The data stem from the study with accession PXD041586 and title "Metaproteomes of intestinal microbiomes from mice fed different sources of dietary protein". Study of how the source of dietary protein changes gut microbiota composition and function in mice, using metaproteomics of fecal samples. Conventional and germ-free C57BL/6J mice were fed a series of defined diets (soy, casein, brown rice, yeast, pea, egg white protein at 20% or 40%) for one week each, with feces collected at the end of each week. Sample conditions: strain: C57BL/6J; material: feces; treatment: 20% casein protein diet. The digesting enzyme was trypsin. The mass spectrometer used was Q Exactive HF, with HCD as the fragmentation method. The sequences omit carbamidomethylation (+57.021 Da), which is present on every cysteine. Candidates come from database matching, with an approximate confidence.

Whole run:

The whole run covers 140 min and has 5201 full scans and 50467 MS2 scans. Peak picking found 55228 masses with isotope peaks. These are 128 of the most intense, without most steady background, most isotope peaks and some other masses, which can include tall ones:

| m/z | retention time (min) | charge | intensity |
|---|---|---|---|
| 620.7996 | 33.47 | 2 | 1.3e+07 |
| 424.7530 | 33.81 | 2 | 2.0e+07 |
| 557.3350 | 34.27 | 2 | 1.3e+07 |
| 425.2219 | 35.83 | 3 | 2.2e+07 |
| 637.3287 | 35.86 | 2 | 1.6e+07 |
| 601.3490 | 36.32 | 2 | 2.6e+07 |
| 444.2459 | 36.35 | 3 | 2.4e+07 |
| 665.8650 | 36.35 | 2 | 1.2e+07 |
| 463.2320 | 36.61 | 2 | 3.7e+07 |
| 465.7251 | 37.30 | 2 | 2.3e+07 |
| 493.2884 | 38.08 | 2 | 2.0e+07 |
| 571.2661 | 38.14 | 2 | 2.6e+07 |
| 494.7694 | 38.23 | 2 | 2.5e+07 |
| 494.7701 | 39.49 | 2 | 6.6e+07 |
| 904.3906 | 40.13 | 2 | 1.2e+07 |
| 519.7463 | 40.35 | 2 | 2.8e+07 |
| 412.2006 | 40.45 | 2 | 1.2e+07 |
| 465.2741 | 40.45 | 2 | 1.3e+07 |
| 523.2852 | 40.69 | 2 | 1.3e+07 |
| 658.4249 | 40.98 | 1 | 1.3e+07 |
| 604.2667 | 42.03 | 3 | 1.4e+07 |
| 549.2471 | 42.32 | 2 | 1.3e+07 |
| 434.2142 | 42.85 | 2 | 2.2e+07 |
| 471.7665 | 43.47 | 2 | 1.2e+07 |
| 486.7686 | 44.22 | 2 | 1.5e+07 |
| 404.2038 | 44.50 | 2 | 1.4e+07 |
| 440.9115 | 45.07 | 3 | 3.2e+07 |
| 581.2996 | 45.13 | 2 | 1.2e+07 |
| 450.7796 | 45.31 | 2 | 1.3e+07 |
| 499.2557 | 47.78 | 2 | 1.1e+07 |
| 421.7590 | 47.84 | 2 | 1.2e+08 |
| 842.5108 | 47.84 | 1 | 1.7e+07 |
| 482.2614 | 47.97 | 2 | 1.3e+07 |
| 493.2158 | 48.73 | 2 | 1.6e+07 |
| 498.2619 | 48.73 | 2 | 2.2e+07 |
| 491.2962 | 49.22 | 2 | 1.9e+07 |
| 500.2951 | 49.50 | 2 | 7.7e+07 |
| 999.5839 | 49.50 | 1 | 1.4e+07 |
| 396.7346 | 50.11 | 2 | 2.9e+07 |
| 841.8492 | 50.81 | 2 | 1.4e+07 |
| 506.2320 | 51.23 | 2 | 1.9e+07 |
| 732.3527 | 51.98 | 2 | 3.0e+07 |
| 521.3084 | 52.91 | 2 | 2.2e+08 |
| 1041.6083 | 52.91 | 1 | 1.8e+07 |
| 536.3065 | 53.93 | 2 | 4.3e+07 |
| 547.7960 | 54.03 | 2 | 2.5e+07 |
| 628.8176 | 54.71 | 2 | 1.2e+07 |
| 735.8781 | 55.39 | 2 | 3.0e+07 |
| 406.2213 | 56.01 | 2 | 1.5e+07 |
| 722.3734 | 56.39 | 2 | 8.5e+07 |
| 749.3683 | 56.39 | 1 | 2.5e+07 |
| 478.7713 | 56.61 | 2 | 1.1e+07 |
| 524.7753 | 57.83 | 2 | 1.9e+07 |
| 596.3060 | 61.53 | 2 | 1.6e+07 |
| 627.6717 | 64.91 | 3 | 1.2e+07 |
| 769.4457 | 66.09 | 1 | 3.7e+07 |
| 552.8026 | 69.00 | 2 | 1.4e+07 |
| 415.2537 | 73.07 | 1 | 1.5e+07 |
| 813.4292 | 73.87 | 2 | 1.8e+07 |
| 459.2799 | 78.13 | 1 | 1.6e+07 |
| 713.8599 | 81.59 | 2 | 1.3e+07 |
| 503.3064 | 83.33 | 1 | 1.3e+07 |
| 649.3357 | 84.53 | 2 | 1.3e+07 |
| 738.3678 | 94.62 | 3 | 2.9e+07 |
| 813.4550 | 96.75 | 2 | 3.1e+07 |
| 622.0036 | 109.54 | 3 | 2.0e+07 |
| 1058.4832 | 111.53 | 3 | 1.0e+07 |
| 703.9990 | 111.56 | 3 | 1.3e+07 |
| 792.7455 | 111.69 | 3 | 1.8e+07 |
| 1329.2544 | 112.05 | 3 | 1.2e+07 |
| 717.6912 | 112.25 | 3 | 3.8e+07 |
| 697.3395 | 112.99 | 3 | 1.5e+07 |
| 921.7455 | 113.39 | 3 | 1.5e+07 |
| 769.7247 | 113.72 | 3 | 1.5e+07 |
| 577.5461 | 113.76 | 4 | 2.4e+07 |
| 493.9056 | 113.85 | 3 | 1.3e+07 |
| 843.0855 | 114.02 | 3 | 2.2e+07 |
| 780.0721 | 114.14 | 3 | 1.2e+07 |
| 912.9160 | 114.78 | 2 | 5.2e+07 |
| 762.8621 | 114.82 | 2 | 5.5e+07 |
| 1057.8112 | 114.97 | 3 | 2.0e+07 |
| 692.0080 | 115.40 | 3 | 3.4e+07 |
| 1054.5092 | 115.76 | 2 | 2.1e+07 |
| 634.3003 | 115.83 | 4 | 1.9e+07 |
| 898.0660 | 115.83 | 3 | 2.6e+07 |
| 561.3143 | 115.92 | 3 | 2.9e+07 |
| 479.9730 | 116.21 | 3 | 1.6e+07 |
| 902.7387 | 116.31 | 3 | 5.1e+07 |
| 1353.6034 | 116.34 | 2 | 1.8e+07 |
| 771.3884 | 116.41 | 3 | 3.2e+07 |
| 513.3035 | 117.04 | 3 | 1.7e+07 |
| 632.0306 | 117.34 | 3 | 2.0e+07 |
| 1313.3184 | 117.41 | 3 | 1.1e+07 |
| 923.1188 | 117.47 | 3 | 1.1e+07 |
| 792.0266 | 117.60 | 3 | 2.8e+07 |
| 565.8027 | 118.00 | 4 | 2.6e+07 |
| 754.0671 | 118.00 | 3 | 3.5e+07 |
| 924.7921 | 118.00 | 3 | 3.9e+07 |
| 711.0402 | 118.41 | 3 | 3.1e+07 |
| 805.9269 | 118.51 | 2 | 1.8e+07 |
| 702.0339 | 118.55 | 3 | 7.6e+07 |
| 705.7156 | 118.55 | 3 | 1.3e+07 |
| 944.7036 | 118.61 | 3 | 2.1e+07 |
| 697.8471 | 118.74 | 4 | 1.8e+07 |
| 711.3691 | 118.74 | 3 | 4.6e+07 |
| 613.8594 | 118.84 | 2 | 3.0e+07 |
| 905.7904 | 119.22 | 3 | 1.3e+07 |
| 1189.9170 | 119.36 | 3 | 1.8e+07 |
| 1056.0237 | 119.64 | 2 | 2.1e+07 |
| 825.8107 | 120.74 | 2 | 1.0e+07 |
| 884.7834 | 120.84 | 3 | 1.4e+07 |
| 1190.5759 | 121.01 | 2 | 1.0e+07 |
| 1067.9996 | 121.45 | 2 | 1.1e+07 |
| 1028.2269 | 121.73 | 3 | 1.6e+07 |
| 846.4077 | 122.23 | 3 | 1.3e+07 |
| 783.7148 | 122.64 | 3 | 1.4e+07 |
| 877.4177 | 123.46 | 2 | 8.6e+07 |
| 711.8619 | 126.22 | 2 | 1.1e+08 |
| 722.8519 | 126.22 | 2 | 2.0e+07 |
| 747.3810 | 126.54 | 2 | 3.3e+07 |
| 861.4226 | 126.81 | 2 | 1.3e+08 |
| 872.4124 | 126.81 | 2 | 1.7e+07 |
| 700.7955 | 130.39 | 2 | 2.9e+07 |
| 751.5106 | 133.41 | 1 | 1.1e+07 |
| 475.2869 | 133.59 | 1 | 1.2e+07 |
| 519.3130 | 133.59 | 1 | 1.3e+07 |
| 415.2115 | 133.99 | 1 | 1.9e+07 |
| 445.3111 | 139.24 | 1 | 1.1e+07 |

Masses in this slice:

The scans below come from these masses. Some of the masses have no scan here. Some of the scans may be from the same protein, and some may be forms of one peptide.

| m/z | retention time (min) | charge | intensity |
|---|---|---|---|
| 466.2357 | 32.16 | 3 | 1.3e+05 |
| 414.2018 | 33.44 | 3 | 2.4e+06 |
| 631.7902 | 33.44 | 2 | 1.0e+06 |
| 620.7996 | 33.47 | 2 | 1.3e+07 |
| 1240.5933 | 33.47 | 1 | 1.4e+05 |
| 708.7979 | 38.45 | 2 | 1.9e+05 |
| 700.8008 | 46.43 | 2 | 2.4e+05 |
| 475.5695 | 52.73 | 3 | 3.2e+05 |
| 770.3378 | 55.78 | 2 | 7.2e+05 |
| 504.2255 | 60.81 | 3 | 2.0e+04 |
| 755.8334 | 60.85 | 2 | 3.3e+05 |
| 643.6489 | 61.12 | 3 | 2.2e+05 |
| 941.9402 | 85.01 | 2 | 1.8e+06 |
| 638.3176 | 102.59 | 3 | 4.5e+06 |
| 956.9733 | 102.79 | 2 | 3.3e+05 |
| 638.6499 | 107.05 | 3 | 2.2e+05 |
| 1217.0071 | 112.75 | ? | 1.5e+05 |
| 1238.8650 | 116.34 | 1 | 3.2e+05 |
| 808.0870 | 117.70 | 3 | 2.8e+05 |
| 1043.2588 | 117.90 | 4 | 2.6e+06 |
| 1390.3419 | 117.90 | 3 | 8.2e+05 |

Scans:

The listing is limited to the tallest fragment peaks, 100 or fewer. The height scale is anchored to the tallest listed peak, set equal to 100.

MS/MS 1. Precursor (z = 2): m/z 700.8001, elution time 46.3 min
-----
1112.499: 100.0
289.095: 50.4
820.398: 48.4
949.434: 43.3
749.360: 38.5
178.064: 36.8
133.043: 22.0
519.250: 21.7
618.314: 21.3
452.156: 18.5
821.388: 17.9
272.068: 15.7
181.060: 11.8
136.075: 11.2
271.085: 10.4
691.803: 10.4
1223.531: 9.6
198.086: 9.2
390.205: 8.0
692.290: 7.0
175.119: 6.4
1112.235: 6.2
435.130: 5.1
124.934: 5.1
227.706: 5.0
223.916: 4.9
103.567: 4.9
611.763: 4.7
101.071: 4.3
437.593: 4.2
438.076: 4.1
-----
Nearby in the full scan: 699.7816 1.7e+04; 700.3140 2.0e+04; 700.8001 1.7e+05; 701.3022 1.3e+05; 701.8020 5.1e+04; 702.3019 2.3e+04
Fragment annotation: 101.07 imm. Q; 133.04 a(1); 136.08 imm. Y; 175.12 y(1); 271.09 b(2)-H2O; 272.07 b(2)-NH3; 289.10 b(2); 390.21 y(3); 435.13 b(3)-NH3; 452.16 b(3); 519.25 y(4); 618.31 y(5); 691.80 p-H2O^2; 692.29 p-NH3^2; 749.36 y(6); 820.40 y(7); 949.43 y(8); 1112.50 y(9); 1223.53 y(10)-NH3
Best match: CQYEAMVETNR [0.99]

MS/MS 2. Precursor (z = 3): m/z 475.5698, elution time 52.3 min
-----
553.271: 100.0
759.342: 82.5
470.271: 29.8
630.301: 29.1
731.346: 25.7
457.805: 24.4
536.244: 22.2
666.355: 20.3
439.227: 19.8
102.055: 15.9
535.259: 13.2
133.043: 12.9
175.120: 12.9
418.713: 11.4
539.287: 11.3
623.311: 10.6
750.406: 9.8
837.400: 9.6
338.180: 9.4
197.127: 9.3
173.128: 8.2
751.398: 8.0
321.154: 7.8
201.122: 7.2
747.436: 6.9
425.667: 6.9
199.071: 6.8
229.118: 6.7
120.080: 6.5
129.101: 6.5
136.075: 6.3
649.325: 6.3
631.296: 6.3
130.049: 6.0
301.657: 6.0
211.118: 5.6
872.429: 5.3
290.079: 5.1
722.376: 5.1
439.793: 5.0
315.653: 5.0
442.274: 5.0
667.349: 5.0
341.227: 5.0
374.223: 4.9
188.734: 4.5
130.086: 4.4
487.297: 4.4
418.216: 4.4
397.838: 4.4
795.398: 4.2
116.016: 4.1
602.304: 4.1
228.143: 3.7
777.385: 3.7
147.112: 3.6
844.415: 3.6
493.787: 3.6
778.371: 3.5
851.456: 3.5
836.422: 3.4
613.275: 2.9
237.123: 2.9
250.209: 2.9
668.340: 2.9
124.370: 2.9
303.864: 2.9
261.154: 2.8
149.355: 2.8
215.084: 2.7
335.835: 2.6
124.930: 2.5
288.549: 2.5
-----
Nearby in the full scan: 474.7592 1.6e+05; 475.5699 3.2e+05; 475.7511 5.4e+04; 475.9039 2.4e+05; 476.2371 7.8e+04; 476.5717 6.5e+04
Fragment annotation: 102.06 imm. E; 133.04 imm. C(cam); 136.08 imm. Y; 175.12 y(1); 211.12 b(2)-NH3; 228.14 b(2); 290.08 int EC; 315.65 b(5)^2; 321.15 y(2)-NH3; 338.18 y(2); 341.23 b(3); 439.23 y(3); 442.27 a(4); 470.27 b(4); 535.26 y(4)-H2O; 536.24 y(4)-NH3; 553.27 y(4); 602.30 a(5); 613.28 b(5)-NH3; 630.30 b(5); 649.33 y(5)-NH3; 666.36 y(5); 731.35 a(6); 759.34 b(6); 777.39 y(6)-H2O; 778.37 y(6)-NH3; 795.40 y(6); 872.43 b(7)
Best match: ARLECEINTYR [0.99]

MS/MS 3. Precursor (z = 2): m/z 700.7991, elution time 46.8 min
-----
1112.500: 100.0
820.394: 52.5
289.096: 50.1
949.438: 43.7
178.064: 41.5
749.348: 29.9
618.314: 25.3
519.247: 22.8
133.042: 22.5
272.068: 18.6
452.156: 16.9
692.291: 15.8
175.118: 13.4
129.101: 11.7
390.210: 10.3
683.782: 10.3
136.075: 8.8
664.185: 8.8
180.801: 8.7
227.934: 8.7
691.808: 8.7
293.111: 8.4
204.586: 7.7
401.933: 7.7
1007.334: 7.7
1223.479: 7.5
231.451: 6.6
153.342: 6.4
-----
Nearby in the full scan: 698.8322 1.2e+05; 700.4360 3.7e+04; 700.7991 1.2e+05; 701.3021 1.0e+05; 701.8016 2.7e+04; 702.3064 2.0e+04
Same precursor as scan 1. Shared peaks include that scan's y(1), y(3), y(4), y(5), y(6), y(7), y(8) and y(9).
Fragment annotation: 133.04 a(1); 136.08 imm. Y; 175.12 y(1); 272.07 b(2)-NH3; 289.10 b(2); 293.11 int YE; 390.21 y(3); 452.16 b(3); 519.25 y(4); 618.31 y(5); 692.29 p-NH3^2; 749.35 y(6); 820.39 y(7); 949.44 y(8); 1112.50 y(9)
Best match: CQYEAMVETNR [0.99]

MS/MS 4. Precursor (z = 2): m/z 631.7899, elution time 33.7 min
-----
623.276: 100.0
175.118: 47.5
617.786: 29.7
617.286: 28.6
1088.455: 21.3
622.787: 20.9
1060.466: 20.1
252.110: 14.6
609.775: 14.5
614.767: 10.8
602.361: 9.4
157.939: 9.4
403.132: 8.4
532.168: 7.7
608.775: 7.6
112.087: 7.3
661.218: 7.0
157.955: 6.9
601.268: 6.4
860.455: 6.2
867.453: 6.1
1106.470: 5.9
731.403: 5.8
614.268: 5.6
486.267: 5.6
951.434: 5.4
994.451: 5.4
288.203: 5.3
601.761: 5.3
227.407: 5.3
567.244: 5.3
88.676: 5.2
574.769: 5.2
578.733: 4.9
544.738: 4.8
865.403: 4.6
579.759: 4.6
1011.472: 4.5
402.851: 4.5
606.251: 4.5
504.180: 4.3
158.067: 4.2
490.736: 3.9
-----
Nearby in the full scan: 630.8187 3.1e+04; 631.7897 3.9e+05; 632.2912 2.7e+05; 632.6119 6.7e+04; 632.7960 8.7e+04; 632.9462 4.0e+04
Fragment annotation: 112.09 imm. R-NH3; 175.12 y(1); 252.11 b(2); 288.20 y(2); 403.13 b(3); 486.27 y(4)-NH3; 544.74 b(9)^2; 574.77 y(9)^2; 602.36 y(5); 622.79 p-H2O^2; 623.28 p-NH3^2; 661.22 b(5); 731.40 y(6); 860.46 y(7); 994.45 y(8)-NH3; 1011.47 y(8); 1060.47 a(9); 1088.46 b(9)
Best match: NHEEEVNTLR + a sodium ion in place of a proton (+21.982 Da) (site open) [0.90]

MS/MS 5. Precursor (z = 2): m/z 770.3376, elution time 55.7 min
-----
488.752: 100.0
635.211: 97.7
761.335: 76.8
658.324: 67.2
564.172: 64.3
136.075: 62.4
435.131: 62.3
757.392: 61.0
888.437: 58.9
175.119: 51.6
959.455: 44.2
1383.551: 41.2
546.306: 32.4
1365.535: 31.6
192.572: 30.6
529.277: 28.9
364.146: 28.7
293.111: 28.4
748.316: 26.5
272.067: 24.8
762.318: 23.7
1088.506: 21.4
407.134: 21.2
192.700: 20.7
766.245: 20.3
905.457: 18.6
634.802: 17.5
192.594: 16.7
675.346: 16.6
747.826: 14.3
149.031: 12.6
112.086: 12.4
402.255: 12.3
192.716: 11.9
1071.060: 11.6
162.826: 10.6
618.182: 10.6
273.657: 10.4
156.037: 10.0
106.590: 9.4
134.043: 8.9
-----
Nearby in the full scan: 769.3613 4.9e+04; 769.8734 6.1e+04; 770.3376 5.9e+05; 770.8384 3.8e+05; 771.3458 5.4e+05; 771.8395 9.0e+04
Fragment annotation: 112.09 imm. R-NH3; 136.08 imm. Y; 175.12 y(1); 272.07 b(2); 293.11 int YE; 364.15 int YEA; 407.13 a(3); 435.13 b(3); 488.75 y(8)^2; 529.28 y(4)-NH3; 546.31 y(4); 564.17 b(4); 618.18 b(5)-NH3; 634.80 y(10)^2; 635.21 b(5); 658.32 y(5)-NH3; 675.35 y(5); 757.39 y(6)-NH3; 761.34 p-H2O^2; 766.25 b(6); 888.44 y(7)-NH3; 905.46 y(7); 959.46 y(8)-NH3; 1088.51 y(9)-NH3; 1365.54 b(11)
Best match: CQ(-nh3)YEAMVETNRR [0.75]

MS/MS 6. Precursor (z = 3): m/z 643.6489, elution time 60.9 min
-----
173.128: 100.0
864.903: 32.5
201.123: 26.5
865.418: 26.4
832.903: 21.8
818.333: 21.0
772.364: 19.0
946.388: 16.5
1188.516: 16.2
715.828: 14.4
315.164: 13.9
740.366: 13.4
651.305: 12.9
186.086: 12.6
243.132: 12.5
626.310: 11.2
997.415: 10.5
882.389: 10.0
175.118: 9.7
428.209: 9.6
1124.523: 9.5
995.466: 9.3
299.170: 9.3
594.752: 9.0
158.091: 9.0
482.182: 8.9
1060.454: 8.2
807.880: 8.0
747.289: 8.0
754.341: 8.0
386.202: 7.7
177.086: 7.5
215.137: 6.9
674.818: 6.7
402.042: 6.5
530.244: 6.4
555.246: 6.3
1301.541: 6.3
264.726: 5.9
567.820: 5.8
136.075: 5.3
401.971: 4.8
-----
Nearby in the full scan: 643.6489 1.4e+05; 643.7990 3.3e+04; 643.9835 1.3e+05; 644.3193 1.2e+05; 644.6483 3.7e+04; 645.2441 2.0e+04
Fragment annotation: 158.09 y(1)-NH3; 173.13 a(2); 175.12 y(1); 186.09 int NA; 201.12 b(2); 215.14 int LE-CO; 243.13 int LE; 299.17 int NAL; 315.16 b(3); 386.20 b(4); 428.21 int NALE; 482.18 y(3); 530.24 y(8)^2; 594.75 y(9)^2; 651.31 y(10)^2; 715.83 y(11)^2; 740.37 y(12)-CH4SO^2; 747.29 y(5); 754.34 y(6)-CH4SO; 772.36 y(12)^2; 807.88 y(13)^2; 818.33 y(6); 832.90 y(14)-CH4SO^2; 864.90 y(14)^2; 882.39 y(7)-CH4SO; 946.39 y(7); 1124.52 y(9)-CH4SO; 1188.52 y(9)
Best match: TVNALEIELQAQHCM(ox)R [0.99]

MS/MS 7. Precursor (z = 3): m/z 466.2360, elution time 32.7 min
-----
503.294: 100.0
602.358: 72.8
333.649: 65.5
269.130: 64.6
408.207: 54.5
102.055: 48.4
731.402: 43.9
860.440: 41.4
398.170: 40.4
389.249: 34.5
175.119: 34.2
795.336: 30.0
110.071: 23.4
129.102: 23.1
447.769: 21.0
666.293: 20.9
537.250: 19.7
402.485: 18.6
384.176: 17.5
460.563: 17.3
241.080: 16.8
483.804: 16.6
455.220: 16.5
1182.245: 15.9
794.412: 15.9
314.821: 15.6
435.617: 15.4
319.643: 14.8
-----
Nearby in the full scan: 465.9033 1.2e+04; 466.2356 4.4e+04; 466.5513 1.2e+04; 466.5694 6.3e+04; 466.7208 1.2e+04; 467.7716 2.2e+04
Relative to scan 4, the neutral mass is about 134.12 Da heavier. Recurring here: scan 4's y(1), y(5), y(6) and y(7). Shifted by that mass: scan 4's b(3) to 537.25 (b(4) here), b(5) to 795.34 (b(6) here).
Fragment annotation: 102.06 imm. E; 110.07 imm. H; 175.12 y(1); 269.13 b(4)^2; 333.65 b(5)^2; 389.25 y(3); 398.17 b(6)^2; 408.21 b(3); 460.56 p-NH3^3; 503.29 y(4); 537.25 b(4); 602.36 y(5); 666.29 b(5); 731.40 y(6); 795.34 b(6); 860.44 y(7)
Best match: RNHEEEVNTLR [0.99]

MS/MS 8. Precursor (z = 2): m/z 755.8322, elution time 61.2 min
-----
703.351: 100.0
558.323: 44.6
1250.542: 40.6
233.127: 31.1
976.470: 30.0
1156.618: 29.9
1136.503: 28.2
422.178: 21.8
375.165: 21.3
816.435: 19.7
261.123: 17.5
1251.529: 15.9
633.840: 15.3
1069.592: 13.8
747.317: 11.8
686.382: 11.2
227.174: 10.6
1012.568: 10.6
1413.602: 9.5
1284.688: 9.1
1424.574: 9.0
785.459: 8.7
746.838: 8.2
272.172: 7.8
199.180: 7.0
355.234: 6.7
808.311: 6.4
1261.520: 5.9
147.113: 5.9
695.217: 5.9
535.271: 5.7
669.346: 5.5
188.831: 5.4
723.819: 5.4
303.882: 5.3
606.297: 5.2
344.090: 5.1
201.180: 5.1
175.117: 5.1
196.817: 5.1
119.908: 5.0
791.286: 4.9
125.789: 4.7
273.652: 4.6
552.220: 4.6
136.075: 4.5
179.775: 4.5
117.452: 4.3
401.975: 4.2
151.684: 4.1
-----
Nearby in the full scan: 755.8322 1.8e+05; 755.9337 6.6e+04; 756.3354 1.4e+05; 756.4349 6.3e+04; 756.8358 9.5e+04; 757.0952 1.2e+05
Fragment annotation: 136.08 imm. Y; 175.12 y(1); 233.13 a(2); 261.12 b(2); 375.17 b(3); 422.18 y(3); 535.27 y(4); 606.30 y(5); 695.22 b(5); 703.35 y(6); 746.84 p-H2O^2; 747.32 p-NH3^2; 791.29 b(6)-NH3; 808.31 b(6); 816.44 y(7); 976.47 y(8); 1136.50 y(9); 1250.54 y(10); 1413.60 y(11)
Best match: PYNCCLPALSCR [0.99]

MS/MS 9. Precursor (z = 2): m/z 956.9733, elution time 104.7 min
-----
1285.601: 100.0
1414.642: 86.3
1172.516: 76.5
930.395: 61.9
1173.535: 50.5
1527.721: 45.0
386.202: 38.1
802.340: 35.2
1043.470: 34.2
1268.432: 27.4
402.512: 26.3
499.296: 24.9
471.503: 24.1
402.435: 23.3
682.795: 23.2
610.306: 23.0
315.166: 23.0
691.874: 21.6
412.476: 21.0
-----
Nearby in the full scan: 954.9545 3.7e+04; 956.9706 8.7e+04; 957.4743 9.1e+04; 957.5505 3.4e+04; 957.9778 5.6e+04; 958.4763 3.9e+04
Relative to scan 6, the neutral mass is about 15.99 Da lighter. Recurring here: that scan's b(3) and b(4). Moved by the same mass: that scan's y(6) to 802.34, y(7) to 930.40, y(9) to 1172.52.
Fragment annotation: 315.17 b(3); 386.20 b(4); 499.30 b(5); 610.31 b(6)-H2O; 802.34 y(6); 930.40 y(7); 1043.47 y(8); 1172.52 y(9); 1285.60 y(10); 1414.64 y(11); 1527.72 y(12)
Best match: TVNALEIELQAQHCMR [0.99]

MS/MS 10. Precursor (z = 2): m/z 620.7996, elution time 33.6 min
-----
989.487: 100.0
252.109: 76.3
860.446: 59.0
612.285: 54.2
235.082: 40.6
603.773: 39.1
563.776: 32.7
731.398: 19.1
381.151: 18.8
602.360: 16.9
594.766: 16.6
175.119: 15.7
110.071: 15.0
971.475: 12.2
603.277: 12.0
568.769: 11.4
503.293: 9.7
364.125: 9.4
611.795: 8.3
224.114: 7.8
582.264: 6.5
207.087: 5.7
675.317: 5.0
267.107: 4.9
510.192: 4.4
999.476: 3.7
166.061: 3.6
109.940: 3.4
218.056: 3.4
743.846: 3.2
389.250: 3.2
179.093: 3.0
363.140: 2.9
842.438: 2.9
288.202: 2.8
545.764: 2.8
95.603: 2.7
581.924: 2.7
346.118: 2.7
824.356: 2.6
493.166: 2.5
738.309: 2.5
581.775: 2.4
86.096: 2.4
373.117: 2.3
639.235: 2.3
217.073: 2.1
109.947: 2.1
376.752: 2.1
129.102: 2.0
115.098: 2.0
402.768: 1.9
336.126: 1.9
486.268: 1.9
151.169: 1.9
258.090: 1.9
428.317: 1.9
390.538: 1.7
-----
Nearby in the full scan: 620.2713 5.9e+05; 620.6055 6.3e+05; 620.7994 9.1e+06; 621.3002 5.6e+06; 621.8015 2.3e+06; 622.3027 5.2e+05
Relative to scan 4, this peptide measures about 21.98 Da lighter. The peaks in common include that scan's b(2), y(1), y(2), y(5), y(6) and y(7). Moved by the same mass, divided by the ion's charge: that scan's b(3) to 381.15, b(5) to 639.24, y(8) to 989.49, y(9)^2 to 563.78.
Fragment annotation: 86.10 imm. L/I; 110.07 imm. H; 175.12 y(1); 224.11 a(2); 235.08 b(2)-NH3; 252.11 b(2); 267.11 int HE; 288.20 y(2); 363.14 b(3)-H2O; 364.13 b(3)-NH3; 381.15 b(3); 389.25 y(3); 486.27 y(4)-NH3; 493.17 b(4)-NH3; 503.29 y(4); 510.19 b(4); 563.78 y(9)^2; 602.36 y(5); 611.80 p-H2O^2; 612.29 p-NH3^2; 639.24 b(5); 731.40 y(6); 738.31 b(6); 842.44 y(7)-H2O; 860.45 y(7); 971.48 y(8)-H2O; 989.49 y(8)
Best match: NHEEEVNTLR [0.99]

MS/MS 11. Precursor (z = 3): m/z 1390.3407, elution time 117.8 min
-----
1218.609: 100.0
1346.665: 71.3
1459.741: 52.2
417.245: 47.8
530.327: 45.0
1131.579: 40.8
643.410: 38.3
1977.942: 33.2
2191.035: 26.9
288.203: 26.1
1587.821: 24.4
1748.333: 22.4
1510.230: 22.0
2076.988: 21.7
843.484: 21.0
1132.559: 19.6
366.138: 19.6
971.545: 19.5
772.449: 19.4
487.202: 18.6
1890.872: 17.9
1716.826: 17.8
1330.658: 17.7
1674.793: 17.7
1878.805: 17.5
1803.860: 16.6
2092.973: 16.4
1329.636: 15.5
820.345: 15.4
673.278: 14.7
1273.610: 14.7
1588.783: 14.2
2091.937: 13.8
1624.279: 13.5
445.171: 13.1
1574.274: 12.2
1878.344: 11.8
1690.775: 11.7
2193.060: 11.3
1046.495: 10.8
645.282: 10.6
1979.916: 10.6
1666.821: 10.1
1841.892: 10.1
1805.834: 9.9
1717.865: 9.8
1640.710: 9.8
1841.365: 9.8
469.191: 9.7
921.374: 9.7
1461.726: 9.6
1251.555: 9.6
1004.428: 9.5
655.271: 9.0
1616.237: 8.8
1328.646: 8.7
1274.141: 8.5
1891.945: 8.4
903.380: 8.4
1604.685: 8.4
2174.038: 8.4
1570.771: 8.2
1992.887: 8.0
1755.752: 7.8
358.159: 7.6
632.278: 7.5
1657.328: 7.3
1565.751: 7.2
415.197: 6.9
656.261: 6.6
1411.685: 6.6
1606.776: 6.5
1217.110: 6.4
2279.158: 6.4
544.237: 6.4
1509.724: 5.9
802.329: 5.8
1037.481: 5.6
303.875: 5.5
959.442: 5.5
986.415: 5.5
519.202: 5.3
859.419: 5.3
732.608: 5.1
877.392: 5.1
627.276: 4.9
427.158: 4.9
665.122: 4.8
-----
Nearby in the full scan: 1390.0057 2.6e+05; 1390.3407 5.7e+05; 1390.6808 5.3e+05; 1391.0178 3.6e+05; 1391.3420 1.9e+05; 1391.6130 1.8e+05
Fragment annotation: 288.20 y(2); 358.16 b(3); 417.25 y(3); 427.16 int EEW-H2O; 445.17 int EEW; 469.19 b(4)-H2O; 487.20 b(4); 530.33 y(4); 544.24 int VEEW; 643.41 y(5); 645.28 a(5); 655.27 b(5)-H2O; 673.28 b(5); 772.45 y(6); 802.33 b(6)-H2O; 820.35 b(6); 843.48 y(7); 903.38 b(7)-H2O; 971.55 y(8); 1004.43 b(8)-H2O; 1131.58 y(9); 1217.11 y(21)^2; 1218.61 y(10); 1251.56 b(10); 1274.14 y(22)^2; 1328.65 y(11)-H2O; 1329.64 y(11)-NH3; 1330.66 y(23)^2; 1346.67 y(11); 1459.74 y(12); 1510.23 y(26)^2; 1565.75 y(27)-NH3^2; 1570.77 y(13)-NH3; 1574.27 y(27)^2; 1587.82 y(13); 1604.69 b(13)-H2O; 1666.82 y(29)-NH3^2; 1690.78 b(29)-NH3^2; 1716.83 y(14); 1803.86 y(15); 1841.89 y(31)^2; 1977.94 y(17); 2076.99 y(18); 2092.97 b(17); 2174.04 b(18)-H2O
Best match: EVEEWFTTQTEELNKQ(deam)VVSSSEQLQSCQAEIIELR [0.40]; or EVEEWFTTQTEELNKQVVSSSEQLQSCQAEIIELR with an M+1 precursor [0.35]; or EVEEWFTTQTEELN(deam)KQVVSSSEQLQSCQAEIIELR [0.15]

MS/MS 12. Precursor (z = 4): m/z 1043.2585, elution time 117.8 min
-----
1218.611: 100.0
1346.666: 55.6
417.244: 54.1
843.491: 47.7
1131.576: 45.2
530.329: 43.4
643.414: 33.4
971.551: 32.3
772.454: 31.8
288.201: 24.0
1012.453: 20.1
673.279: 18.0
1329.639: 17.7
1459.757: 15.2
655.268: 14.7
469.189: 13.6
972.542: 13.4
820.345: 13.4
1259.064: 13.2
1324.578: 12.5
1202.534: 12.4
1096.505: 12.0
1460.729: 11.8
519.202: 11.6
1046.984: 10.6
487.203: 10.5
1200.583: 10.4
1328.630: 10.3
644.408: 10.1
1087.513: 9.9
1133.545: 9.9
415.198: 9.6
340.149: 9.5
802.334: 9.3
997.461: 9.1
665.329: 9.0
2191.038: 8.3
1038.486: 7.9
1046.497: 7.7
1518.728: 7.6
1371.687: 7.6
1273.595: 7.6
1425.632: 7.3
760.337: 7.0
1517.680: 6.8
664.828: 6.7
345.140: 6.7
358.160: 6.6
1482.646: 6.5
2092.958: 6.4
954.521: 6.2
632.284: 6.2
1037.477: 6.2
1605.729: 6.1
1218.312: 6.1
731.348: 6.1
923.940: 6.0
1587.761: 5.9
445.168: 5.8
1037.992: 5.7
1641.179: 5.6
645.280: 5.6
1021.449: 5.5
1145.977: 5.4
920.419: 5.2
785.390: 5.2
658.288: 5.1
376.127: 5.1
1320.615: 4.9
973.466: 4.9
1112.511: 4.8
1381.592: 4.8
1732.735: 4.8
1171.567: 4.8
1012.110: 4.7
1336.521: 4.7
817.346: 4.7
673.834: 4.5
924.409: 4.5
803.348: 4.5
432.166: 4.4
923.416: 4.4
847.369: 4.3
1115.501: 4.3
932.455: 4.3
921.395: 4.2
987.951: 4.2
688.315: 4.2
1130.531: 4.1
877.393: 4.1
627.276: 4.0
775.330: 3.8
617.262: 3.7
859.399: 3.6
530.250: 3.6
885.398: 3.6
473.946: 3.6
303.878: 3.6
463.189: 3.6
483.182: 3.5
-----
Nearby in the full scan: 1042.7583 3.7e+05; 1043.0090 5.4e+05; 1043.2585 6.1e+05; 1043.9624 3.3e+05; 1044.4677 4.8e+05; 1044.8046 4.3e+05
Fragment annotation: 288.20 y(2); 340.15 b(3)-H2O; 345.14 int SEQ; 358.16 b(3); 376.13 int QSC; 417.24 y(3); 445.17 int EEW; 469.19 b(4)-H2O; 487.20 b(4); 530.33 y(4); 643.41 y(5); 655.27 b(5)-H2O; 664.83 y(11)-H2O^2; 665.33 y(11)-NH3^2; 673.28 b(5); 673.83 y(11)^2; 772.45 y(6); 802.33 b(6)-H2O; 820.35 b(6); 843.49 y(7); 921.40 b(7); 923.94 b(15)-H2O^2; 924.41 b(15)-NH3^2; 954.52 y(8)-NH3; 971.55 y(8); 987.95 b(16)-H2O^2; 1037.48 b(17)-H2O^2; 1037.99 b(17)-NH3^2; 1038.49 p-NH3^4; 1046.50 b(17)^2; 1087.51 b(18)-NH3^2; 1130.53 b(19)-H2O^2; 1131.58 y(9); 1200.58 y(10)-H2O; 1218.61 y(10); 1329.64 y(11)-NH3; 1346.67 y(11); 1459.76 y(12); 2191.04 b(18)
Best match: EVEEWFTTQTEELNKQVVSSSEQLQSCQAEIIELR with an M+2 precursor [0.75]; or EVEEWFTTQTEELN(deam)KQVVSSSEQLQSCQAEIIELR with an M+1 precursor [0.15]; or EVEEWFTTQ(deam)TEELNKQVVSSSEQLQSCQAEIIELR with an M+1 precursor [0.05]

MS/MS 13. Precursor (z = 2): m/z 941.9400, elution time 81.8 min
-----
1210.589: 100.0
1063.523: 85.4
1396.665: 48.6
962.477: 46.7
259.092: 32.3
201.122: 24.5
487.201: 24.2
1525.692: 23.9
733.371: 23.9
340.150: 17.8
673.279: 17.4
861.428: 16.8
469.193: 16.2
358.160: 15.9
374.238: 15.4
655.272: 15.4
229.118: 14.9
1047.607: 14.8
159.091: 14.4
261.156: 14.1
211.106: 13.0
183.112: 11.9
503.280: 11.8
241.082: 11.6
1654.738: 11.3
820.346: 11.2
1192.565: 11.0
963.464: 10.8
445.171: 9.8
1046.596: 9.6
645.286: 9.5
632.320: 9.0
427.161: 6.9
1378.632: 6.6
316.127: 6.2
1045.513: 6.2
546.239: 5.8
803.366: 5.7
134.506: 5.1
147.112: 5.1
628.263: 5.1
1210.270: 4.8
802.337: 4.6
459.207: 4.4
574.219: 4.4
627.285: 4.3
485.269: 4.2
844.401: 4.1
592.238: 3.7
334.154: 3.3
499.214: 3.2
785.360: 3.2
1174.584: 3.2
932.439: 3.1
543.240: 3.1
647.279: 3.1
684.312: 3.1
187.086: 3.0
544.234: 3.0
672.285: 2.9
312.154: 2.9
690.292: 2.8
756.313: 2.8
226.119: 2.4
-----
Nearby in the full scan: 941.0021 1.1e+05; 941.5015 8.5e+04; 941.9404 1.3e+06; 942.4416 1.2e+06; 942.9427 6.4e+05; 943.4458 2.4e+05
Fragment annotation: 147.11 y(1); 159.09 imm. W; 201.12 a(2); 211.11 b(2)-H2O; 229.12 b(2); 241.08 int EE-H2O; 259.09 int EE; 261.16 y(2); 316.13 int EW; 334.15 int WF; 340.15 b(3)-H2O; 358.16 b(3); 374.24 y(3); 427.16 int EEW-H2O; 445.17 int EEW; 459.21 a(4); 469.19 b(4)-H2O; 485.27 y(4)-H2O; 487.20 b(4); 503.28 y(4); 544.23 int VEEW; 592.24 int EEWF; 632.32 y(5); 645.29 a(5); 655.27 b(5)-H2O; 673.28 b(5); 733.37 y(6); 802.34 b(6)-H2O; 820.35 b(6); 844.40 y(7)-NH3; 861.43 y(7); 962.48 y(8); 1045.51 y(9)-H2O; 1063.52 y(9); 1210.59 y(10); 1396.67 y(11); 1654.74 y(13)
Best match: EVEEWFTTQTEELNK [0.99]

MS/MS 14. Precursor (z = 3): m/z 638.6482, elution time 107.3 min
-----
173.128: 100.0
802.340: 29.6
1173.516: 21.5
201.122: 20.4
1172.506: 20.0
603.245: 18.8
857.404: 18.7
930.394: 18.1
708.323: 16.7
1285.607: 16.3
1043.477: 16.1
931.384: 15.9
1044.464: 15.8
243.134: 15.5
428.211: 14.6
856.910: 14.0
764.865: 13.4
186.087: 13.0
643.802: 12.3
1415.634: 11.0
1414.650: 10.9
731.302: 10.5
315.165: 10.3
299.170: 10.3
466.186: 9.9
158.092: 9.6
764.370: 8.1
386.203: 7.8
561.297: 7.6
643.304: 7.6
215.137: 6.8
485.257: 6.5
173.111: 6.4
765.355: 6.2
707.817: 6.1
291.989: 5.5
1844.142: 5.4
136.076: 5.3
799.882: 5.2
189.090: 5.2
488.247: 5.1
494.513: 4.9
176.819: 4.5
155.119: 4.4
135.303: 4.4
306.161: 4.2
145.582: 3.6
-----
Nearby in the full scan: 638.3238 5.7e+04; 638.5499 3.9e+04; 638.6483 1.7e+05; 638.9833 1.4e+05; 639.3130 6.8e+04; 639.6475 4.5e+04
Fragment annotation: 158.09 y(1)-NH3; 173.13 a(2); 186.09 int NA; 201.12 b(2); 215.14 int LE-CO; 243.13 int LE; 299.17 int NAL; 306.16 y(2); 315.17 b(3); 386.20 b(4); 428.21 int NALE; 466.19 y(3); 485.26 int LEIE; 603.25 y(4); 643.30 y(10)^2; 643.80 y(10)^2 M+1; 731.30 y(5); 764.37 y(12)^2; 764.87 y(12)^2 M+1; 799.88 y(13)^2; 802.34 y(6); 856.91 y(14)^2; 857.40 y(14)^2 M+1; 930.39 y(7); 1043.48 y(8); 1285.61 y(10); 1414.65 y(11)
Best match: TVNALEIELQAQHCMR with an M+1 precursor [0.80]; or TVNALEIELQ(deam)AQHCMR [0.10]

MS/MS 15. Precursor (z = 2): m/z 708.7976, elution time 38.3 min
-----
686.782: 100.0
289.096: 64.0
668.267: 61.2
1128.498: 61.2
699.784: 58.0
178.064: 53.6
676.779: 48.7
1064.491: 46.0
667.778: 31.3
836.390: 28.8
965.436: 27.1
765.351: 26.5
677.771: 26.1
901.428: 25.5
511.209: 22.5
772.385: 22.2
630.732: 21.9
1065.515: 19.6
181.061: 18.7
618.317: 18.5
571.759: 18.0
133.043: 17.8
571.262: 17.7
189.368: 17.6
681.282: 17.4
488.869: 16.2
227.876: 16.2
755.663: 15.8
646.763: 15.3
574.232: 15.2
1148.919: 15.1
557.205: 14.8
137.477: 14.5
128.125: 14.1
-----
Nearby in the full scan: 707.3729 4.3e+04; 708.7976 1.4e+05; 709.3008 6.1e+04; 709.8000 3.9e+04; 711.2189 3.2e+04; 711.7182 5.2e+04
Compared with scan 1, this peptide measures about 15.99 Da heavier. The peaks in common include scan 1's b(2) and y(5). Moved by the same mass: scan 1's y(6) to 765.35, y(7) to 836.39, y(8) to 965.44, y(9) to 1128.50.
Fragment annotation: 133.04 a(1); 289.10 b(2); 618.32 y(5); 699.78 p-H2O^2; 765.35 y(6); 836.39 y(7); 965.44 y(8); 1064.49 y(9)-CH4SO; 1128.50 y(9)
Best match: CQYEAM(ox)VETNR [0.99]

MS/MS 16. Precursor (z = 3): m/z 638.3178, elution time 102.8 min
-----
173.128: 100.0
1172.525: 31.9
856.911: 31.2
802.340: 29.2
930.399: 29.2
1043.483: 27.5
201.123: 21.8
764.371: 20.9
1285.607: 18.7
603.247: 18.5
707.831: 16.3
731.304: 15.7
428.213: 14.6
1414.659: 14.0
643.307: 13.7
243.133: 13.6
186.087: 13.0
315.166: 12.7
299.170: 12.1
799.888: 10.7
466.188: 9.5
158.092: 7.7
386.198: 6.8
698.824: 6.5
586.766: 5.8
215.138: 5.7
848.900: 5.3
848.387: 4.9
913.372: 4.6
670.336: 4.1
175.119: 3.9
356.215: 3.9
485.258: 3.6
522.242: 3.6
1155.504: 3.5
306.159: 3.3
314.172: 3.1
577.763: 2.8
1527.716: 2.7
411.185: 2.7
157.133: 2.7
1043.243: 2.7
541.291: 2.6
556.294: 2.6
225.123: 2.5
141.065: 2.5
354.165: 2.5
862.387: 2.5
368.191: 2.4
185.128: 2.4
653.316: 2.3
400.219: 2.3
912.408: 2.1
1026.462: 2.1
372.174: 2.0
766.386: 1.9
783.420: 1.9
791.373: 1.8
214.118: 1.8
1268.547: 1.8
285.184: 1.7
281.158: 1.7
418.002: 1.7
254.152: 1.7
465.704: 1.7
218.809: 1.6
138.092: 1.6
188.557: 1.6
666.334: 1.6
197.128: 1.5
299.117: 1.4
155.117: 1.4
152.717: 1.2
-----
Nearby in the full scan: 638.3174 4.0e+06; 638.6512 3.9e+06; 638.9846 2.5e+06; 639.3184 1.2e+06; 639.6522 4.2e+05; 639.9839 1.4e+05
The same neutral mass as scan 9, at another charge, but 2 min earlier. Recurring here: that scan's b(3), b(4), y(6), y(7), y(8), y(9), y(10) and y(11).
Fragment annotation: 157.13 int AL-CO; 158.09 y(1)-NH3; 173.13 a(2); 175.12 y(1); 185.13 int AL; 186.09 int NA; 201.12 b(2); 214.12 int VN; 215.14 int LE-CO; 225.12 int LE-H2O; 243.13 int LE; 299.17 int NAL; 306.16 y(2); 314.17 int ALE; 315.17 b(3); 354.17 int EIE-H2O; 356.22 int LEI; 368.19 b(4)-H2O; 372.17 int EIE; 386.20 b(4); 428.21 int NALE; 465.70 y(7)^2; 466.19 y(3); 485.26 int LEIE; 522.24 y(8)^2; 577.76 y(9)-H2O^2; 586.77 y(9)^2; 603.25 y(4); 643.31 y(10)^2; 698.82 y(11)-H2O^2; 707.83 y(11)^2; 731.30 y(5); 764.37 y(12)^2; 791.37 y(13)-NH3^2; 799.89 y(13)^2; 802.34 y(6); 856.91 y(14)^2; 913.37 y(7)-NH3; 930.40 y(7); 1026.46 y(8)-NH3; 1043.48 y(8); 1155.50 y(9)-NH3; 1172.53 y(9); 1285.61 y(10); 1414.66 y(11)
Best match: TVNALEIELQAQHCMR [0.99]

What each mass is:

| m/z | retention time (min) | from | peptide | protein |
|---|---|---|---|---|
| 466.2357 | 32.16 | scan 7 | RNHEEEVNTLR | Krt31 (or a close relative), a contaminant |
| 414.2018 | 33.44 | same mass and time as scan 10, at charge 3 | NHEEEVNTLR | Krt31 (or a close relative), a contaminant |
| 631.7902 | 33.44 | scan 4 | NHEEEVNTLR plus a sodium ion in place of a proton (+21.982 Da), site not determined | Krt31 (or a close relative), a contaminant |
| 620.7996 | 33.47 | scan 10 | NHEEEVNTLR | Krt31 (or a close relative), a contaminant |
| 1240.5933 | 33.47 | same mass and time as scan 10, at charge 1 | NHEEEVNTLR | Krt31 (or a close relative), a contaminant |
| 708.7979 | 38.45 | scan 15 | CQYEAM(ox)VETNR | Krt31 (or a close relative), a contaminant |
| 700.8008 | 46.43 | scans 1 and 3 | CQYEAMVETNR | Krt31 (or a close relative), a contaminant |
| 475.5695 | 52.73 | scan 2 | ARLECEINTYR | Krt31 (or a close relative), a contaminant |
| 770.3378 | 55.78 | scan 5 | CQ(-nh3)YEAMVETNRR (uncertain) | Krt31 (or a close relative), a contaminant, if the peptide is right |
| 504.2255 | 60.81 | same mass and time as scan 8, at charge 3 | PYNCCLPALSCR | Krt31 (or a close relative), a contaminant |
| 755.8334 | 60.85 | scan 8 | PYNCCLPALSCR | Krt31 (or a close relative), a contaminant |
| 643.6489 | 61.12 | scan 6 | TVNALEIELQAQHCM(ox)R | Krt31 (or a close relative), a contaminant |
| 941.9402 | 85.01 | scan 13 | EVEEWFTTQTEELNK | Krt31 (or a close relative), a contaminant |
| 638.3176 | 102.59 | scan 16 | TVNALEIELQAQHCMR | Krt31 (or a close relative), a contaminant |
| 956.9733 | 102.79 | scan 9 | TVNALEIELQAQHCMR | Krt31 (or a close relative), a contaminant |
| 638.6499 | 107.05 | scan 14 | TVNALEIELQAQHCMR with an M+1 precursor (uncertain) | Krt31 (or a close relative), a contaminant |
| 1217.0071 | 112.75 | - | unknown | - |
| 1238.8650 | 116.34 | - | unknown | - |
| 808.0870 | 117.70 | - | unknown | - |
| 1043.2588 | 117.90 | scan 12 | EVEEWFTTQTEELNKQVVSSSEQLQSCQAEIIELR with an M+2 precursor (uncertain) | Krt31 (or a close relative), a contaminant |
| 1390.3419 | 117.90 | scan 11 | EVEEWFTTQTEELNKQ(deam)VVSSSEQLQSCQAEIIELR (modification uncertain) | Krt31 (or a close relative), a contaminant |

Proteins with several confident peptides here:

- Scans 1, 2, 3, 4, 6, 7, 8, 9, 10, 11, 12, 13, 14, 15 and 16: 8 peptides of Keratin, type I cuticular Ha1 (Krt31, Q61765, Mus musculus), a common contaminant. These scans cover residues 2-13, 192-202, 230-240, 242-276, 278-293 and 347-357 of its 416 residues. 5 of the peptides could also come from a close relative. Scan 5 may belong here too.